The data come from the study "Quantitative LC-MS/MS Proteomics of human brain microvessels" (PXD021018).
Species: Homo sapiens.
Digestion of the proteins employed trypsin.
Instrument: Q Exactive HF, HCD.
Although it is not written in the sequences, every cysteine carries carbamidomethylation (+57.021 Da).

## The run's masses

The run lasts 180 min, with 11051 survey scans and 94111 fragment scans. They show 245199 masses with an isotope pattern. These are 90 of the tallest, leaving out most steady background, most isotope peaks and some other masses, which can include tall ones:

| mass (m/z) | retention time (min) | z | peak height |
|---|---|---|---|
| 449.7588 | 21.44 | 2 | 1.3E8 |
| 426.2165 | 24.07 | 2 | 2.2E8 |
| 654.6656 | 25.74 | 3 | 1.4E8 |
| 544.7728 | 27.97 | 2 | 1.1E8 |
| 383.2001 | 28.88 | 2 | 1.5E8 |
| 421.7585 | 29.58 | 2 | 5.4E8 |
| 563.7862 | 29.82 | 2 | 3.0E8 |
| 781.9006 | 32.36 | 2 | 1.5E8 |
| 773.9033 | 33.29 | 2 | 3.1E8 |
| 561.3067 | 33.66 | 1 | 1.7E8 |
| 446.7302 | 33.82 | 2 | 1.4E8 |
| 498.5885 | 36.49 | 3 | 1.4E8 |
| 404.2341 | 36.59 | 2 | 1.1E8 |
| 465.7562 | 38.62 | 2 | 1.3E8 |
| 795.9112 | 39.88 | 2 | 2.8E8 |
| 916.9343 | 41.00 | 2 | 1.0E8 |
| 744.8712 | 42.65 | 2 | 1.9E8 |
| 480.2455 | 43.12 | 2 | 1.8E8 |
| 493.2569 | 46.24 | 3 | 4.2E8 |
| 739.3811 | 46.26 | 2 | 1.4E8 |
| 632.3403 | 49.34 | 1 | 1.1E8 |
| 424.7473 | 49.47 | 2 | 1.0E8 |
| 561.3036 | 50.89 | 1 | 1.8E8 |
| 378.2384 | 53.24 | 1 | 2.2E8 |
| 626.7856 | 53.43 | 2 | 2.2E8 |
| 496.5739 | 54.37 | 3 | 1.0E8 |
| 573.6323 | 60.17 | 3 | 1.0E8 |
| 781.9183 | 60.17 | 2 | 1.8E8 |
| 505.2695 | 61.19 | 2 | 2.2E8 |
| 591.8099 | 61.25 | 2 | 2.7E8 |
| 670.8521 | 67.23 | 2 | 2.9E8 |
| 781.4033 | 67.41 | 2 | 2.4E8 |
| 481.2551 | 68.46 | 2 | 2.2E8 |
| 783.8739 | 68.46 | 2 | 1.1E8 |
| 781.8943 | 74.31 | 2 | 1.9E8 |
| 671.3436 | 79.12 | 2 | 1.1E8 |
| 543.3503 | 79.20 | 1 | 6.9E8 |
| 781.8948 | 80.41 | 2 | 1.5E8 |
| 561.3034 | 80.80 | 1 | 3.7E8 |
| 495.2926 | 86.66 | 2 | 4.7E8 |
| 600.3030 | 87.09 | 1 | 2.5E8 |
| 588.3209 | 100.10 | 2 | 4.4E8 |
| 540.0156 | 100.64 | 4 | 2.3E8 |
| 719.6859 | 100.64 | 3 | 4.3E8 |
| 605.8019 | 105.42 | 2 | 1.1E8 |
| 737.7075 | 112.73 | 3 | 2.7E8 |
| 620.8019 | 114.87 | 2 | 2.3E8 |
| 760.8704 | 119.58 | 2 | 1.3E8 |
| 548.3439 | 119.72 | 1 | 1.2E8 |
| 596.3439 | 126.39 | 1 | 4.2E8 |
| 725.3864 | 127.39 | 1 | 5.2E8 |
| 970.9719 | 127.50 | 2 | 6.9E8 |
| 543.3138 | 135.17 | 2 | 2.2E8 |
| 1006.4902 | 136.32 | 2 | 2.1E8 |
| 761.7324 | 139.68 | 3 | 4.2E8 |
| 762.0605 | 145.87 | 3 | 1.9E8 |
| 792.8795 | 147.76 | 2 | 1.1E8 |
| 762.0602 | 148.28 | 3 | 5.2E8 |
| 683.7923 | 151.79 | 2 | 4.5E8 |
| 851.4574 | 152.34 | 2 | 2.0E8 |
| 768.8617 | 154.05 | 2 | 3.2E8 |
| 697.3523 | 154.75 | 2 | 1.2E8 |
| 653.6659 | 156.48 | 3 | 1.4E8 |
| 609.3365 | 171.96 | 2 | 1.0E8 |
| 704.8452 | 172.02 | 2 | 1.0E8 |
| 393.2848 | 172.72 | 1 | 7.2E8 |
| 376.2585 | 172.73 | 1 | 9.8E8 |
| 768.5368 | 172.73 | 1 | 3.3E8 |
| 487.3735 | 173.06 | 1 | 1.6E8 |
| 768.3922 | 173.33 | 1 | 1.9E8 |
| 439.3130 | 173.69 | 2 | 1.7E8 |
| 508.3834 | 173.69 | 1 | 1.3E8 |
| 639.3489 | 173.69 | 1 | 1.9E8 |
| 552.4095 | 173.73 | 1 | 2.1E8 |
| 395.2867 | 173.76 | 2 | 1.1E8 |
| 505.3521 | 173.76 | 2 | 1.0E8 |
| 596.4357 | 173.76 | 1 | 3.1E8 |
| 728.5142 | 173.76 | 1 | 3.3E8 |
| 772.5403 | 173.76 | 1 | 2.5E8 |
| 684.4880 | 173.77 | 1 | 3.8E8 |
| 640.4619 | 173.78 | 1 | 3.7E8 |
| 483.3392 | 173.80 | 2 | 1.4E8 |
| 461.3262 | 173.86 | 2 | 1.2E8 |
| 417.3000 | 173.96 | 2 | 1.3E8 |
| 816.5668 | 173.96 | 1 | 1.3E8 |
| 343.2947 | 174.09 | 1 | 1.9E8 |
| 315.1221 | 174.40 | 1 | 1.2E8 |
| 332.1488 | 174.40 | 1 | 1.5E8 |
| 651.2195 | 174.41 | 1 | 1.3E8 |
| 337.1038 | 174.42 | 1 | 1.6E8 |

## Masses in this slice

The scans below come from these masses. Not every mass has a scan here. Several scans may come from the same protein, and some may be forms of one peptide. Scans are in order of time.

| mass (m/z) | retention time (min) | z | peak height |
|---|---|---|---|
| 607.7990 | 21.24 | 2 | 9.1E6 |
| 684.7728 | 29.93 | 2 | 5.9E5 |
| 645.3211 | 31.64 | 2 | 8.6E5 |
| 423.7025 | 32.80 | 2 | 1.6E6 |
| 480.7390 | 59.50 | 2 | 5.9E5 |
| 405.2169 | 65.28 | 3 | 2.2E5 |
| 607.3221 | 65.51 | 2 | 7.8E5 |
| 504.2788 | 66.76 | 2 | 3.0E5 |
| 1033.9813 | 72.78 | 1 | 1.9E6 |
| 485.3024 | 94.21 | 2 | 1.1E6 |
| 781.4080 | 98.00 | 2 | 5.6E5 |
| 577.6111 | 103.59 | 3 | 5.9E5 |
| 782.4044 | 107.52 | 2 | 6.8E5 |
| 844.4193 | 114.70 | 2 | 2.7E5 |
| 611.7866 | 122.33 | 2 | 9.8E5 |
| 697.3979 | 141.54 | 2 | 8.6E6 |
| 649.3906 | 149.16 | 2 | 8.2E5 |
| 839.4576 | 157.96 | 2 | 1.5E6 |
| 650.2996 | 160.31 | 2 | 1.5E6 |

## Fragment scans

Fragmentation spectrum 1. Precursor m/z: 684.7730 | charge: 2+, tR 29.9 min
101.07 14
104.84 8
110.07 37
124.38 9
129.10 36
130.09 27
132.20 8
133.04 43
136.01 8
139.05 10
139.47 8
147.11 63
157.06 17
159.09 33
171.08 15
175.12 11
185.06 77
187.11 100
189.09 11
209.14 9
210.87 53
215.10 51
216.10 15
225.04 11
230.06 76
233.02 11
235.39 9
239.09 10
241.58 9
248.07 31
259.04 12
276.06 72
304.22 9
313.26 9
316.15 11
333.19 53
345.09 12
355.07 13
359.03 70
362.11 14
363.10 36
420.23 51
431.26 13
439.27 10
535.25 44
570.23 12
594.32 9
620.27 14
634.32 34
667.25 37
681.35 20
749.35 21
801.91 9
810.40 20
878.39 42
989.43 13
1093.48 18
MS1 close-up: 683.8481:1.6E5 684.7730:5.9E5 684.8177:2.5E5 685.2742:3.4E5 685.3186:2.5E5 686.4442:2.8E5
Proposed peptide: CDSQEDVDSWK (99%)
Fragment annotation: {"147.11": "y1", "333.19": "y2", "420.23": "y3", "535.25": "y4", "634.32": "y5", "749.35": "y6", "878.39": "y7", "1093.48": "y9", "276.06": "b2", "363.10": "b3", "129.10": "y1-H2O", "130.09": "y1-NH3", "989.43": "y8-NH3", "345.09": "b3-H2O", "133.04": "a1", "248.07": "a2", "101.07": "Imm-Q", "159.09": "Imm-W"}

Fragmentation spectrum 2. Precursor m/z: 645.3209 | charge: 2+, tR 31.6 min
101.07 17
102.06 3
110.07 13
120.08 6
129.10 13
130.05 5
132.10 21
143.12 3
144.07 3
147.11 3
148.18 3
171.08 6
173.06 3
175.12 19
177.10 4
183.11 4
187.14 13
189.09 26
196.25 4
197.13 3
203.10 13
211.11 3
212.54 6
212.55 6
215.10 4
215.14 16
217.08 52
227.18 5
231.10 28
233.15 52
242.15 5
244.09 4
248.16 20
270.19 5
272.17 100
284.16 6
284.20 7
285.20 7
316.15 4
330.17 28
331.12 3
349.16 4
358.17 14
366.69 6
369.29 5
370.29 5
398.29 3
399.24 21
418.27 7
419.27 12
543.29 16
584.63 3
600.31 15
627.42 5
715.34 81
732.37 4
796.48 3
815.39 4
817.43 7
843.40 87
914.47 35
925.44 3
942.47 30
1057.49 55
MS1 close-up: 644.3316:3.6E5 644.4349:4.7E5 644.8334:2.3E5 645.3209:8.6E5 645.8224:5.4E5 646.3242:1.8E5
Proposed peptide: RIEGSGDQVDTL (99%)
Fragment annotation: {"132.10": "y1", "233.15": "y2", "270.19": "b2", "399.24": "b3", "543.29": "b5", "600.31": "b6", "715.34": "b7", "358.17": "b7(2+)", "843.40": "b8", "942.47": "b9", "1057.49": "b10", "215.14": "y2-H2O", "330.17": "y3-H2O", "349.16": "b7-H2O(2+)", "925.44": "b9-NH3", "914.47": "a9", "173.06": "GD internal", "189.09": "DT-CO internal", "215.10": "VD internal", "217.08": "DT internal", "244.09": "DQ internal", "316.15": "VDT internal", "331.12": "EGSG internal", "101.07": "Imm-Q", "102.06": "Imm-E"}

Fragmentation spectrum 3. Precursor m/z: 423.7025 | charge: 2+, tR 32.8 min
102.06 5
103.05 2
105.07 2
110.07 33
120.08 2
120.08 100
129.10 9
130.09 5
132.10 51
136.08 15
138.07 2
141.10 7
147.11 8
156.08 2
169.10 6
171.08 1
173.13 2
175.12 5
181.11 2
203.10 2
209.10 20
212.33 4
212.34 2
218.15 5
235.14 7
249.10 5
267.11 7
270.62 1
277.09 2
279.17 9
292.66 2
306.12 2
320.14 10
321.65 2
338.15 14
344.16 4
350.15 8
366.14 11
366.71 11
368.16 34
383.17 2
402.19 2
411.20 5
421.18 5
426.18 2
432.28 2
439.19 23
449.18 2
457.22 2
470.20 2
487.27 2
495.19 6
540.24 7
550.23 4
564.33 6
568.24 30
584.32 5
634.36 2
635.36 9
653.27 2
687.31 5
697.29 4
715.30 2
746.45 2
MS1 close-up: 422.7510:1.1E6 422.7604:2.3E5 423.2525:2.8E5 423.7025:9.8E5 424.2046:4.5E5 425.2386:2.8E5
Proposed peptide: TEHAEFL (90%)
Fragment annotation: {"132.10": "y1", "279.17": "y2", "368.16": "b3", "439.19": "b4", "568.24": "b5", "715.30": "b6", "350.15": "b3-H2O", "421.18": "b4-H2O", "550.23": "b5-H2O", "697.29": "b6-H2O", "203.10": "a2", "411.20": "a4", "540.24": "a5", "687.31": "a6", "181.11": "HA-CO internal", "209.10": "HA internal", "249.10": "EH-H2O internal", "267.11": "EH internal", "320.14": "EHA-H2O internal", "338.15": "EHA internal", "102.06": "Imm-E", "110.07": "Imm-H", "120.08": "Imm-F"}

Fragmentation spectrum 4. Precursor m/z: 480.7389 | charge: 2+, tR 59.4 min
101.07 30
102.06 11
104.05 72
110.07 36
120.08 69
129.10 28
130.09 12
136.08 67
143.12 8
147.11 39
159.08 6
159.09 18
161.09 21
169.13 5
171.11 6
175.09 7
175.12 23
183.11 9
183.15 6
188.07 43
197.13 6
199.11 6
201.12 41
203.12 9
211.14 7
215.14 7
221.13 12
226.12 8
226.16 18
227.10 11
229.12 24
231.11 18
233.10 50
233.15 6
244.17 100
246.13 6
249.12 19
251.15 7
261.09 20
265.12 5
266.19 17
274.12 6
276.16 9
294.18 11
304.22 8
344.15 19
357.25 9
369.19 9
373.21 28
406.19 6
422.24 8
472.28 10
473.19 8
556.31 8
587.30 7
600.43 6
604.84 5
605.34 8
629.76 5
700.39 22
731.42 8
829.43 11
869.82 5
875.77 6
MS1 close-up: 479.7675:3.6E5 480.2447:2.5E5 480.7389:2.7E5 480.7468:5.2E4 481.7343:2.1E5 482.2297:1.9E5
Proposed peptide: MELDDLPK (99%)
Fragment annotation: {"147.11": "y1", "244.17": "y2", "357.25": "y3", "472.28": "y4", "587.30": "y5", "700.39": "y6", "829.43": "y7", "261.09": "b2", "129.10": "y1-H2O", "130.09": "y1-NH3", "226.16": "y2-H2O", "233.10": "a2", "344.15": "LDD internal", "473.19": "ELDD internal", "102.06": "Imm-E", "104.05": "Imm-M"}

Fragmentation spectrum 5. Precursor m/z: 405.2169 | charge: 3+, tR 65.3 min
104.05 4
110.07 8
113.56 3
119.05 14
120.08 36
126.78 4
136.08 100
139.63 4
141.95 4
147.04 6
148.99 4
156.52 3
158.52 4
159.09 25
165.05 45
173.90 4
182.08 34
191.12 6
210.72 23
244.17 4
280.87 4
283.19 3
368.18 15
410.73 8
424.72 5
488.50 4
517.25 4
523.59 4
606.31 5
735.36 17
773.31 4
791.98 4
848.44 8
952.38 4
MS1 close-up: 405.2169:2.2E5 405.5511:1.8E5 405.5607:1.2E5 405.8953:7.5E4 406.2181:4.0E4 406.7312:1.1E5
Proposed peptide: AFIHHELLAY (70%); else another sequence or form (30%)
Fragment annotation: {"182.08": "y1", "606.31": "b5", "735.36": "b6", "368.18": "b6(2+)", "848.44": "b7", "424.72": "b7(2+)", "191.12": "a2", "517.25": "IHHE internal", "110.07": "Imm-H", "120.08": "Imm-F", "136.08": "Imm-Y"}

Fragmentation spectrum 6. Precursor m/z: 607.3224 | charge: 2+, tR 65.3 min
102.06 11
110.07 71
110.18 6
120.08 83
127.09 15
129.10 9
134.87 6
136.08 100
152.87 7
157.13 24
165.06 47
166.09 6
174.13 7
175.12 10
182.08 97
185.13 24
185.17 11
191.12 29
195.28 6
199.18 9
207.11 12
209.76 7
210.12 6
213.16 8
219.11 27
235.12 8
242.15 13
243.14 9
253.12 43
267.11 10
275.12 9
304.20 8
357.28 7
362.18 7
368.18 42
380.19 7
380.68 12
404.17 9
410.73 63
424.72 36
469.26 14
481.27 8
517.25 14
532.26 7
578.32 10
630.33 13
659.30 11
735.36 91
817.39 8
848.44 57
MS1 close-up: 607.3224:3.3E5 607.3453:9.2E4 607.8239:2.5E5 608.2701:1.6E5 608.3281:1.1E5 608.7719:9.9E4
Proposed peptide: AFIHHELLAY (99%)
Fragment annotation: {"182.08": "y1", "253.12": "y2", "219.11": "b2", "469.26": "b4", "735.36": "b6", "368.18": "b6(2+)", "848.44": "b7", "424.72": "b7(2+)", "481.27": "b8(2+)", "191.12": "a2", "304.20": "a3", "157.13": "LA-CO internal", "185.13": "LA internal", "243.14": "EL internal", "267.11": "HE internal", "275.12": "HH internal", "362.18": "HEL-H2O internal", "380.19": "HEL internal", "404.17": "HHE internal", "517.25": "IHHE internal", "102.06": "Imm-E", "110.07": "Imm-H", "120.08": "Imm-F", "136.08": "Imm-Y"}

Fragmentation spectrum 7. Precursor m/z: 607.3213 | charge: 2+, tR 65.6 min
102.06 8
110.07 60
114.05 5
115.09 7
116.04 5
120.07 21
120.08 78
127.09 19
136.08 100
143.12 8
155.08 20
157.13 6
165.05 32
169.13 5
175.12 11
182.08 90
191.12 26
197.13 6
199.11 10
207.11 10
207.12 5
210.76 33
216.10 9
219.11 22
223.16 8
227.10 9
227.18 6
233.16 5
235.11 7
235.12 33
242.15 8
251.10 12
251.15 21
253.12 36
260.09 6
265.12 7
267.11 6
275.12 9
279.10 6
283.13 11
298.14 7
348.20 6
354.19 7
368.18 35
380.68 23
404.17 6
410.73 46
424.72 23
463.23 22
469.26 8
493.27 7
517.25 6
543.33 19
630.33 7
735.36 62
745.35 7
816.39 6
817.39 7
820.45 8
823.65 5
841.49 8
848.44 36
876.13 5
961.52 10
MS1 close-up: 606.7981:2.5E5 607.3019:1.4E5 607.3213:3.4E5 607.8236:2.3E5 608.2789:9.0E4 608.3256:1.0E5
Same precursor as scan 6 and at about the same time. Recurring here: scan 6's b2, b4, b6, b6(2+), b7, b7(2+), y1 and y2.
Proposed peptide: AFIHHELLAY (99%)
Fragment annotation: {"182.08": "y1", "253.12": "y2", "219.11": "b2", "469.26": "b4", "735.36": "b6", "368.18": "b6(2+)", "848.44": "b7", "424.72": "b7(2+)", "961.52": "b8", "235.11": "y2-H2O", "191.12": "a2", "820.45": "a7", "223.16": "IH-CO internal", "227.18": "LL internal", "251.15": "IH internal", "267.11": "HE internal", "275.12": "HH internal", "404.17": "HHE internal", "493.27": "HELL internal", "517.25": "IHHE internal", "102.06": "Imm-E", "110.07": "Imm-H", "120.08": "Imm-F", "136.08": "Imm-Y"}

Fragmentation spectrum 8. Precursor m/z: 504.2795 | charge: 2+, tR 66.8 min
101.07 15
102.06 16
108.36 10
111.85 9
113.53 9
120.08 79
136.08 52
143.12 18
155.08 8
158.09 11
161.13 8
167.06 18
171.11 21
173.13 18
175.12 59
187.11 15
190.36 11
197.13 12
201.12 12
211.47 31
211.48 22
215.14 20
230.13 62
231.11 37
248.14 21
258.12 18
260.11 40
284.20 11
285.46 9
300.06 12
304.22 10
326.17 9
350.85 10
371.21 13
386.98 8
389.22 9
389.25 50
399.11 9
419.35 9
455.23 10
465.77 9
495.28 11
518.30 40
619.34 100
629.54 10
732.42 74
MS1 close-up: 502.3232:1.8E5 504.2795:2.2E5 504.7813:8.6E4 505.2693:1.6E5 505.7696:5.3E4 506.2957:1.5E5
Proposed peptide: QFLTELTR (99%)
Fragment annotation: {"175.12": "y1", "389.25": "y3", "518.30": "y4", "619.34": "y5", "732.42": "y6", "389.22": "b3", "158.09": "y1-NH3", "258.12": "b2-H2O", "371.21": "b3-H2O", "101.07": "a1", "248.14": "a2", "495.28": "p-H2O(2+)", "197.13": "LT-H2O internal", "215.14": "LT internal", "102.06": "Imm-E", "120.08": "Imm-F"}

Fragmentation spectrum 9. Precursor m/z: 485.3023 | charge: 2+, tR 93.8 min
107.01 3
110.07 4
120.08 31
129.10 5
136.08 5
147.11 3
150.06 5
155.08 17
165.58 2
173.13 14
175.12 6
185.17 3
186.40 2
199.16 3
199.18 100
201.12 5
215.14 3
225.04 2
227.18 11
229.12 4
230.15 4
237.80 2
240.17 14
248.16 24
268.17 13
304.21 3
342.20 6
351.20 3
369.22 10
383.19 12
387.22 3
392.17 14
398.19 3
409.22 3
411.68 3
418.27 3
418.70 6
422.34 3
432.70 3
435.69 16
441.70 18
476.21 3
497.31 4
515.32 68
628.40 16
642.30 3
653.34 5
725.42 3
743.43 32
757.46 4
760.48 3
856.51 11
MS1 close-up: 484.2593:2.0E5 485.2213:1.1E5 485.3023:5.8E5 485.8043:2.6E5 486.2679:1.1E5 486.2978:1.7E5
Proposed peptide: LIDLPGITK (99%)
Fragment annotation: {"147.11": "y1", "248.16": "y2", "418.27": "y4", "515.32": "y5", "628.40": "y6", "743.43": "y7", "856.51": "y8", "227.18": "b2", "342.20": "b3", "129.10": "y1-H2O", "230.15": "y2-H2O", "201.12": "y4-NH3(2+)", "497.31": "y5-H2O", "725.42": "y7-H2O", "199.18": "a2", "155.08": "PG internal", "215.14": "IT internal", "229.12": "ID internal", "268.17": "LPG internal", "369.22": "PGIT internal", "383.19": "DLPG internal"}

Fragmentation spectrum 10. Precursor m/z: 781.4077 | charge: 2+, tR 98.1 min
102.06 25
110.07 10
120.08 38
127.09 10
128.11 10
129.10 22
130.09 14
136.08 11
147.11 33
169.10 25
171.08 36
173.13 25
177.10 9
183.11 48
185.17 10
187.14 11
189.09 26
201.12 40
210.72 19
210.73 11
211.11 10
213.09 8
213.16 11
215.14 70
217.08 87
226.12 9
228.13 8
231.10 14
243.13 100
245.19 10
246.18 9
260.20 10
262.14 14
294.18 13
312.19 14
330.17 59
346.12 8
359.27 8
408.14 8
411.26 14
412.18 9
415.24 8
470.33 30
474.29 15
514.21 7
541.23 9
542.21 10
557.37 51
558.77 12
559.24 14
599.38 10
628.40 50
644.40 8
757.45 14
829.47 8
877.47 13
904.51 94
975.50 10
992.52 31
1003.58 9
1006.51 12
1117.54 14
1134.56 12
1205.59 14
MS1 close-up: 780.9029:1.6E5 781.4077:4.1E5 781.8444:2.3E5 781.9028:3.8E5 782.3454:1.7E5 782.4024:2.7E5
Proposed peptide: VTEDNVFEAPTIVK (99%)
Fragment annotation: {"147.11": "y1", "246.18": "y2", "359.27": "y3", "557.37": "y5", "628.40": "y6", "757.45": "y7", "904.51": "y8", "1003.58": "y9", "201.12": "b2", "330.17": "b3", "559.24": "b5", "129.10": "y1-H2O", "130.09": "y1-NH3", "183.11": "b2-H2O", "541.23": "b5-H2O", "542.21": "b5-NH3", "173.13": "a2", "294.18": "PTI-H2O internal", "312.19": "PTI internal", "346.12": "TED internal", "411.26": "PTIV internal", "102.06": "Imm-E", "120.08": "Imm-F"}

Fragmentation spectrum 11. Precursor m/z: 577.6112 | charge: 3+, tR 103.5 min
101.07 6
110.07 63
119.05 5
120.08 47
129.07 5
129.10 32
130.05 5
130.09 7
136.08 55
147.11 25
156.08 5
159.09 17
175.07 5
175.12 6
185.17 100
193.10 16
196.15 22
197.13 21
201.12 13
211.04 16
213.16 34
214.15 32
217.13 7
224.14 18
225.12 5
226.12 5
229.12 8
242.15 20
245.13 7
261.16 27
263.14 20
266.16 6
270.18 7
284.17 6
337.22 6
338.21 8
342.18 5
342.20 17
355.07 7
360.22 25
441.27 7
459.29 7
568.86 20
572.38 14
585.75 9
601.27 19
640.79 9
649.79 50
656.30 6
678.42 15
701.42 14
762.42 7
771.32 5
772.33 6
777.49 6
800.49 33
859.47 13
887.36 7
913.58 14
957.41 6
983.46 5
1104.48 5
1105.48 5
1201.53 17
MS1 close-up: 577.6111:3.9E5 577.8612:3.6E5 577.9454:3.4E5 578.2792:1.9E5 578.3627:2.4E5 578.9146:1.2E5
Proposed peptide: LVGYPPFWDEDQHK (99%)
Fragment annotation: {"147.11": "y1", "284.17": "y2", "656.30": "y5", "771.32": "y6", "957.41": "y7", "1104.48": "y8", "1201.53": "y9", "601.27": "y9(2+)", "649.79": "y10(2+)", "213.16": "b2", "270.18": "b3", "129.10": "y1-H2O", "130.09": "y1-NH3", "266.16": "y2-H2O", "640.79": "y10-H2O(2+)", "185.17": "a2", "217.13": "PF-CO internal", "245.13": "PF internal", "342.18": "PPF internal", "772.33": "PPFWDE internal", "101.07": "Imm-Q", "110.07": "Imm-H", "120.08": "Imm-F", "136.08": "Imm-Y", "159.09": "Imm-W", "1105.48": "y8 iso1"}

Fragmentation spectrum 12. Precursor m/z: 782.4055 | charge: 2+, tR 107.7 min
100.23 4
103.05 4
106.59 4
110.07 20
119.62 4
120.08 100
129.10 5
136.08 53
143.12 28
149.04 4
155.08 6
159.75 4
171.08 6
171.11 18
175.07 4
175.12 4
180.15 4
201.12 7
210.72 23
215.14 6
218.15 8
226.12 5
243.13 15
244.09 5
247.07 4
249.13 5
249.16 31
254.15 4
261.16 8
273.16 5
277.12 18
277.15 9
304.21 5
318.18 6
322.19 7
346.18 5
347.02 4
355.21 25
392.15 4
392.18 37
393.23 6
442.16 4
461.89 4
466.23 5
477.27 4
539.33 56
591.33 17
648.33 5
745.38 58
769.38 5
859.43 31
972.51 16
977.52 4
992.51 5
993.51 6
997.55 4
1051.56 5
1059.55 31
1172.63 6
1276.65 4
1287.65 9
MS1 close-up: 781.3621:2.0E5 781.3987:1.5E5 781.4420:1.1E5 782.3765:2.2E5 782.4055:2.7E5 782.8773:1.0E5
Proposed peptide: YLDLSLNPSGEVTR (99%)
Fragment annotation: {"175.12": "y1", "648.33": "y6", "745.38": "y7", "859.43": "y8", "972.51": "y9", "1059.55": "y10", "1172.63": "y11", "1287.65": "y12", "277.15": "b2", "392.18": "b3", "249.16": "a2", "136.08": "Imm-Y"}

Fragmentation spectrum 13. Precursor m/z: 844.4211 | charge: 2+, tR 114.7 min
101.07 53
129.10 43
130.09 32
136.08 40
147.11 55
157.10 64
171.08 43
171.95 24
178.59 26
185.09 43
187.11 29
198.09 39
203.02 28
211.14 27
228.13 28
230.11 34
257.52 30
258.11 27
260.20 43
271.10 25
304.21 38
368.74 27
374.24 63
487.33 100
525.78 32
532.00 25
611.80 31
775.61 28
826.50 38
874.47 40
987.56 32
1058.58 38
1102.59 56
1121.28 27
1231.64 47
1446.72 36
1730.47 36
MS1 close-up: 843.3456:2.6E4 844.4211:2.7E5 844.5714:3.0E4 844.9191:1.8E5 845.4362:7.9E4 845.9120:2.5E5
Proposed peptide: GSPSQEDLNCIINLK (99%)
Fragment annotation: {"147.11": "y1", "260.20": "y2", "374.24": "y3", "487.33": "y4", "874.47": "y7", "987.56": "y8", "1102.59": "y9", "1231.64": "y10", "1446.72": "y12", "129.10": "y1-H2O", "130.09": "y1-NH3", "101.07": "Imm-Q"}

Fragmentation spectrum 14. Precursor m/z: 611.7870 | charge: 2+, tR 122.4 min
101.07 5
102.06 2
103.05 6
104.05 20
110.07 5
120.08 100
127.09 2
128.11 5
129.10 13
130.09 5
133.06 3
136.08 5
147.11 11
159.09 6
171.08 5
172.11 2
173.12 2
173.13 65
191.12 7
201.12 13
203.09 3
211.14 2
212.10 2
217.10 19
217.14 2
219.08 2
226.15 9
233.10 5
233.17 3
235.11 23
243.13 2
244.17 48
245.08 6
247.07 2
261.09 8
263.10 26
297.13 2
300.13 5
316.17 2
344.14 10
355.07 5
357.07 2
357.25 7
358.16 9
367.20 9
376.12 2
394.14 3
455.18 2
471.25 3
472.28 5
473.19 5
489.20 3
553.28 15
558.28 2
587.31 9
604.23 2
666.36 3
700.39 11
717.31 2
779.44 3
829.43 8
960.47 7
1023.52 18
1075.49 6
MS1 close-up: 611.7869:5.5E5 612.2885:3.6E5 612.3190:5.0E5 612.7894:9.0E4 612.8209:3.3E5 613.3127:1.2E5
Compared with scan 4, the neutral mass is about 262.10 Da heavier. The peaks in common include that scan's y1, y2, y3, y4, y5, y6 and y7.
Proposed peptide: FDMELDDLPK (99%)
Fragment annotation: {"147.11": "y1", "244.17": "y2", "357.25": "y3", "472.28": "y4", "587.31": "y5", "700.39": "y6", "829.43": "y7", "960.47": "y8", "1075.49": "y9", "263.10": "b2", "394.14": "b3", "129.10": "y1-H2O", "130.09": "y1-NH3", "226.15": "y2-H2O", "235.11": "a2", "211.14": "LP internal", "219.08": "DM-CO internal", "233.10": "ME-CO internal", "243.13": "EL internal", "247.07": "DM internal", "261.09": "ME internal", "344.14": "LDD internal", "358.16": "ELD internal", "376.12": "DME internal", "473.19": "ELDD internal", "489.20": "DMEL internal", "102.06": "Imm-E", "104.05": "Imm-M", "120.08": "Imm-F"}

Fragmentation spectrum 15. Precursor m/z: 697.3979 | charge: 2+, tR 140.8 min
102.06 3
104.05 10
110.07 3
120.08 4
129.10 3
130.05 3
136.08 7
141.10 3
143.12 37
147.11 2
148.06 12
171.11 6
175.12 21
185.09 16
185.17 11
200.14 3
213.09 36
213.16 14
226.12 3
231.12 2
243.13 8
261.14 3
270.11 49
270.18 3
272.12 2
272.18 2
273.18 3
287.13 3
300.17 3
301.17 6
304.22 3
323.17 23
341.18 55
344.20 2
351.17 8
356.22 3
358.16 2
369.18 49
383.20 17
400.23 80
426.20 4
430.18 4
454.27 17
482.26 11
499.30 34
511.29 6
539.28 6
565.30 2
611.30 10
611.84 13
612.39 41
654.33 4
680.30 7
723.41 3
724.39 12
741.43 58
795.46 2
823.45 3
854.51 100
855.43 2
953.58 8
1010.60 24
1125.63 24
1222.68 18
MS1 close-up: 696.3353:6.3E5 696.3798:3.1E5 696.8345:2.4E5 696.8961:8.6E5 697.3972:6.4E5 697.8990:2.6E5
Proposed peptide: TGAGPRLIEINPR (98%)
Fragment annotation: {"175.12": "y1", "499.30": "y4", "741.43": "y6", "854.51": "y7", "287.13": "b4", "723.41": "y6-H2O", "226.12": "AGP internal", "356.22": "LIE internal", "102.06": "Imm-E"}

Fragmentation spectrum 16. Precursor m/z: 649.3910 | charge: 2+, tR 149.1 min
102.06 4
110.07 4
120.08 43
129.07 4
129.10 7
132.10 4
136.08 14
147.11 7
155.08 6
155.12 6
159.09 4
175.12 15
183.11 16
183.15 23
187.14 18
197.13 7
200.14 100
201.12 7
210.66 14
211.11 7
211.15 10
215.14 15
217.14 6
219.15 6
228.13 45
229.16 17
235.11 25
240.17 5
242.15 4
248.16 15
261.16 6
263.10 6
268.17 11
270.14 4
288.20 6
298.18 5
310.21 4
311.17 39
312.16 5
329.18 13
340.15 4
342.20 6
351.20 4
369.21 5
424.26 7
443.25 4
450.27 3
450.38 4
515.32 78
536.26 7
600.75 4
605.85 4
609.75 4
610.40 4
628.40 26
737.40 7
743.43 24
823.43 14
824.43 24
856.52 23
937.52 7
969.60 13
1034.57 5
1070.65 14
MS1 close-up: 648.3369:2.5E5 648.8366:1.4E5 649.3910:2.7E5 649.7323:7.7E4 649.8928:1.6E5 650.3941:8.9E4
Against scan 9, the neutral mass is about 328.18 Da heavier. Recurring here: that scan's y1, y2, y5, y6, y7 and y8.
Proposed peptide: NLTLIDLPGITK (99%)
Fragment annotation: {"147.11": "y1", "248.16": "y2", "515.32": "y5", "628.40": "y6", "743.43": "y7", "856.52": "y8", "969.60": "y9", "1070.65": "y10", "228.13": "b2", "329.18": "b3", "129.10": "y1-H2O", "610.40": "y6-H2O", "211.11": "b2-NH3", "311.17": "b3-H2O", "312.16": "b3-NH3", "424.26": "b4-H2O", "200.14": "a2", "155.08": "PG internal", "183.15": "LP-CO internal", "187.14": "LT-CO internal", "197.13": "LT-H2O internal", "211.15": "LP internal", "215.14": "LT internal", "268.17": "LPG internal", "342.20": "LID internal", "369.21": "PGIT internal", "443.25": "TLID internal"}

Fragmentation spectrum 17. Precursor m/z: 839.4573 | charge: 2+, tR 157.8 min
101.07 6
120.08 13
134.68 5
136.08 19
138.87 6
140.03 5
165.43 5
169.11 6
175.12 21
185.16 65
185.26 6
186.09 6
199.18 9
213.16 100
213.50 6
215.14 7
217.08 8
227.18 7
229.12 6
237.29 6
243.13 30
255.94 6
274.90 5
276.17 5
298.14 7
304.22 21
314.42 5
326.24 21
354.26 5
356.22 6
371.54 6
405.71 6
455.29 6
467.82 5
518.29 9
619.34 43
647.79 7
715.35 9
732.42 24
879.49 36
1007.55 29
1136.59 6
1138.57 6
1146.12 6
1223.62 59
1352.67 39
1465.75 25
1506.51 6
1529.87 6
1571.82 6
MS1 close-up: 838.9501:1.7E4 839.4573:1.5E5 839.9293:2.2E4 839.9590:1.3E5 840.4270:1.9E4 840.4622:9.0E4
Against scan 8, the neutral mass is about 670.36 Da heavier. Shared peaks include that scan's y1, y4, y5 and y6.
Proposed peptide: VLLESEQFLTELTR (99%)
Fragment annotation: {"175.12": "y1", "276.17": "y2", "518.29": "y4", "619.34": "y5", "732.42": "y6", "879.49": "y7", "1007.55": "y8", "1136.59": "y9", "1223.62": "y10", "1352.67": "y11", "1465.75": "y12", "213.16": "b2", "326.24": "b3", "455.29": "b4", "185.16": "a2", "199.18": "LL-CO internal", "215.14": "LT internal", "217.08": "ES internal", "227.18": "LL internal", "243.13": "LE internal", "356.22": "LLE internal", "101.07": "Imm-Q", "120.08": "Imm-F"}

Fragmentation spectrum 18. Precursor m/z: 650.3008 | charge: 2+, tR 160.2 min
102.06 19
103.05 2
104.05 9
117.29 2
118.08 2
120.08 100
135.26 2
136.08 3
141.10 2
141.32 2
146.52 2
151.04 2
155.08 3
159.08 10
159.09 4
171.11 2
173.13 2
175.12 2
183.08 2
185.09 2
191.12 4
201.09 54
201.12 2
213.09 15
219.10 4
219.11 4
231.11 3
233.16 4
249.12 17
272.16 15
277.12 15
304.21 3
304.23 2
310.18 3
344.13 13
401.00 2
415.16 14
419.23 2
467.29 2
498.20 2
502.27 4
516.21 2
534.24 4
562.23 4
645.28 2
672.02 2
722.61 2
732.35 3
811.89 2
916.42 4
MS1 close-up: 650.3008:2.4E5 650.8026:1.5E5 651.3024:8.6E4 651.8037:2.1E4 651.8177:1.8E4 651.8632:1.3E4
Proposed peptide: TGLFTPDMAFEA (75%); else another sequence or form (25%)
Fragment annotation: {"219.10": "y2", "159.08": "b2", "272.16": "b3", "419.23": "b4", "732.35": "b7", "201.09": "y2-H2O", "502.27": "b5-H2O", "916.42": "b9-H2O", "171.11": "GL internal", "185.09": "PD-CO internal", "191.12": "AF-CO internal", "213.09": "PD internal", "219.11": "AF internal", "231.11": "FT-H2O internal", "249.12": "FT internal", "277.12": "FE internal", "344.13": "PDM internal", "415.16": "PDMA internal", "562.23": "PDMAF internal", "102.06": "Imm-E", "104.05": "Imm-M", "120.08": "Imm-F"}

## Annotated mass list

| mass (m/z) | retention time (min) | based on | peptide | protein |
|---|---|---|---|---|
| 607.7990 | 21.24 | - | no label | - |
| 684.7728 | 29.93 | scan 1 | CDSQEDVDSWK | DNM2 (or a close relative) |
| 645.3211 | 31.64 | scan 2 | RIEGSGDQVDTL | DNM2 (or a close relative) |
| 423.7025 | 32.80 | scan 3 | TEHAEFL | DNM2 |
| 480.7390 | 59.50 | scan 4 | MELDDLPK | MAPK1 (or a close relative) |
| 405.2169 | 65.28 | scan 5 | AFIHHELLAY (uncertain) | DNM2, if the peptide is right |
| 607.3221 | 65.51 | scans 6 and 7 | AFIHHELLAY | DNM2 |
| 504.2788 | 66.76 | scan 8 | QFLTELTR | SRP14 |
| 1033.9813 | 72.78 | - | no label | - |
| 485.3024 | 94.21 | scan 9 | LIDLPGITK | DNM2 (or a close relative) |
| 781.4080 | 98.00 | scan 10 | VTEDNVFEAPTIVK | ALCAM |
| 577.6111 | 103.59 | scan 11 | LVGYPPFWDEDQHK | CAMK2B (or a close relative) |
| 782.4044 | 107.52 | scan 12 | YLDLSLNPSGEVTR | ALCAM |
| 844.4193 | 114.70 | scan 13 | GSPSQEDLNCIINLK | MAPK1 |
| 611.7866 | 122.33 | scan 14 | FDMELDDLPK | MAPK1 |
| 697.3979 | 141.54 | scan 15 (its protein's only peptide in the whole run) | TGAGPRLIEINPR | CARNS1 (rests on one peptide) |
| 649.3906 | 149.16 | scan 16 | NLTLIDLPGITK | DNM2 (or a close relative) |
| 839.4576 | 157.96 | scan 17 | VLLESEQFLTELTR | SRP14 |
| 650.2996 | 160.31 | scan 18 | TGLFTPDMAFEA (uncertain) | a variant or close relative of DNM2, if the peptide is right |

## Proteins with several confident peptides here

- Scans 1, 2, 3, 6, 7, 9 and 16: 6 peptides of Dynamin-2 (DNM2, P50570). These scans cover residues 78-84, 131-142, 343-354, 607-617 and 689-698 of its 870 residues. 4 of the peptides could also come from a close relative. Scans 5 and 18 may belong here too.
- Scans 4, 13 and 14: 3 peptides of Mitogen-activated protein kinase 1 (MAPK1, P28482). These scans cover residues 245-259 and 331-340 of its 360 residues. 1 of the peptides could also come from a close relative.
- Scans 8 and 17: 2 peptides of Signal recognition particle 14 kDa protein (SRP14, P37108). These scans cover residues 2-15 of its 136 residues.
- Scans 10 and 12: 2 peptides of CD166 antigen (ALCAM, Q13740). These scans cover residues 116-129 and 331-344 of its 583 residues.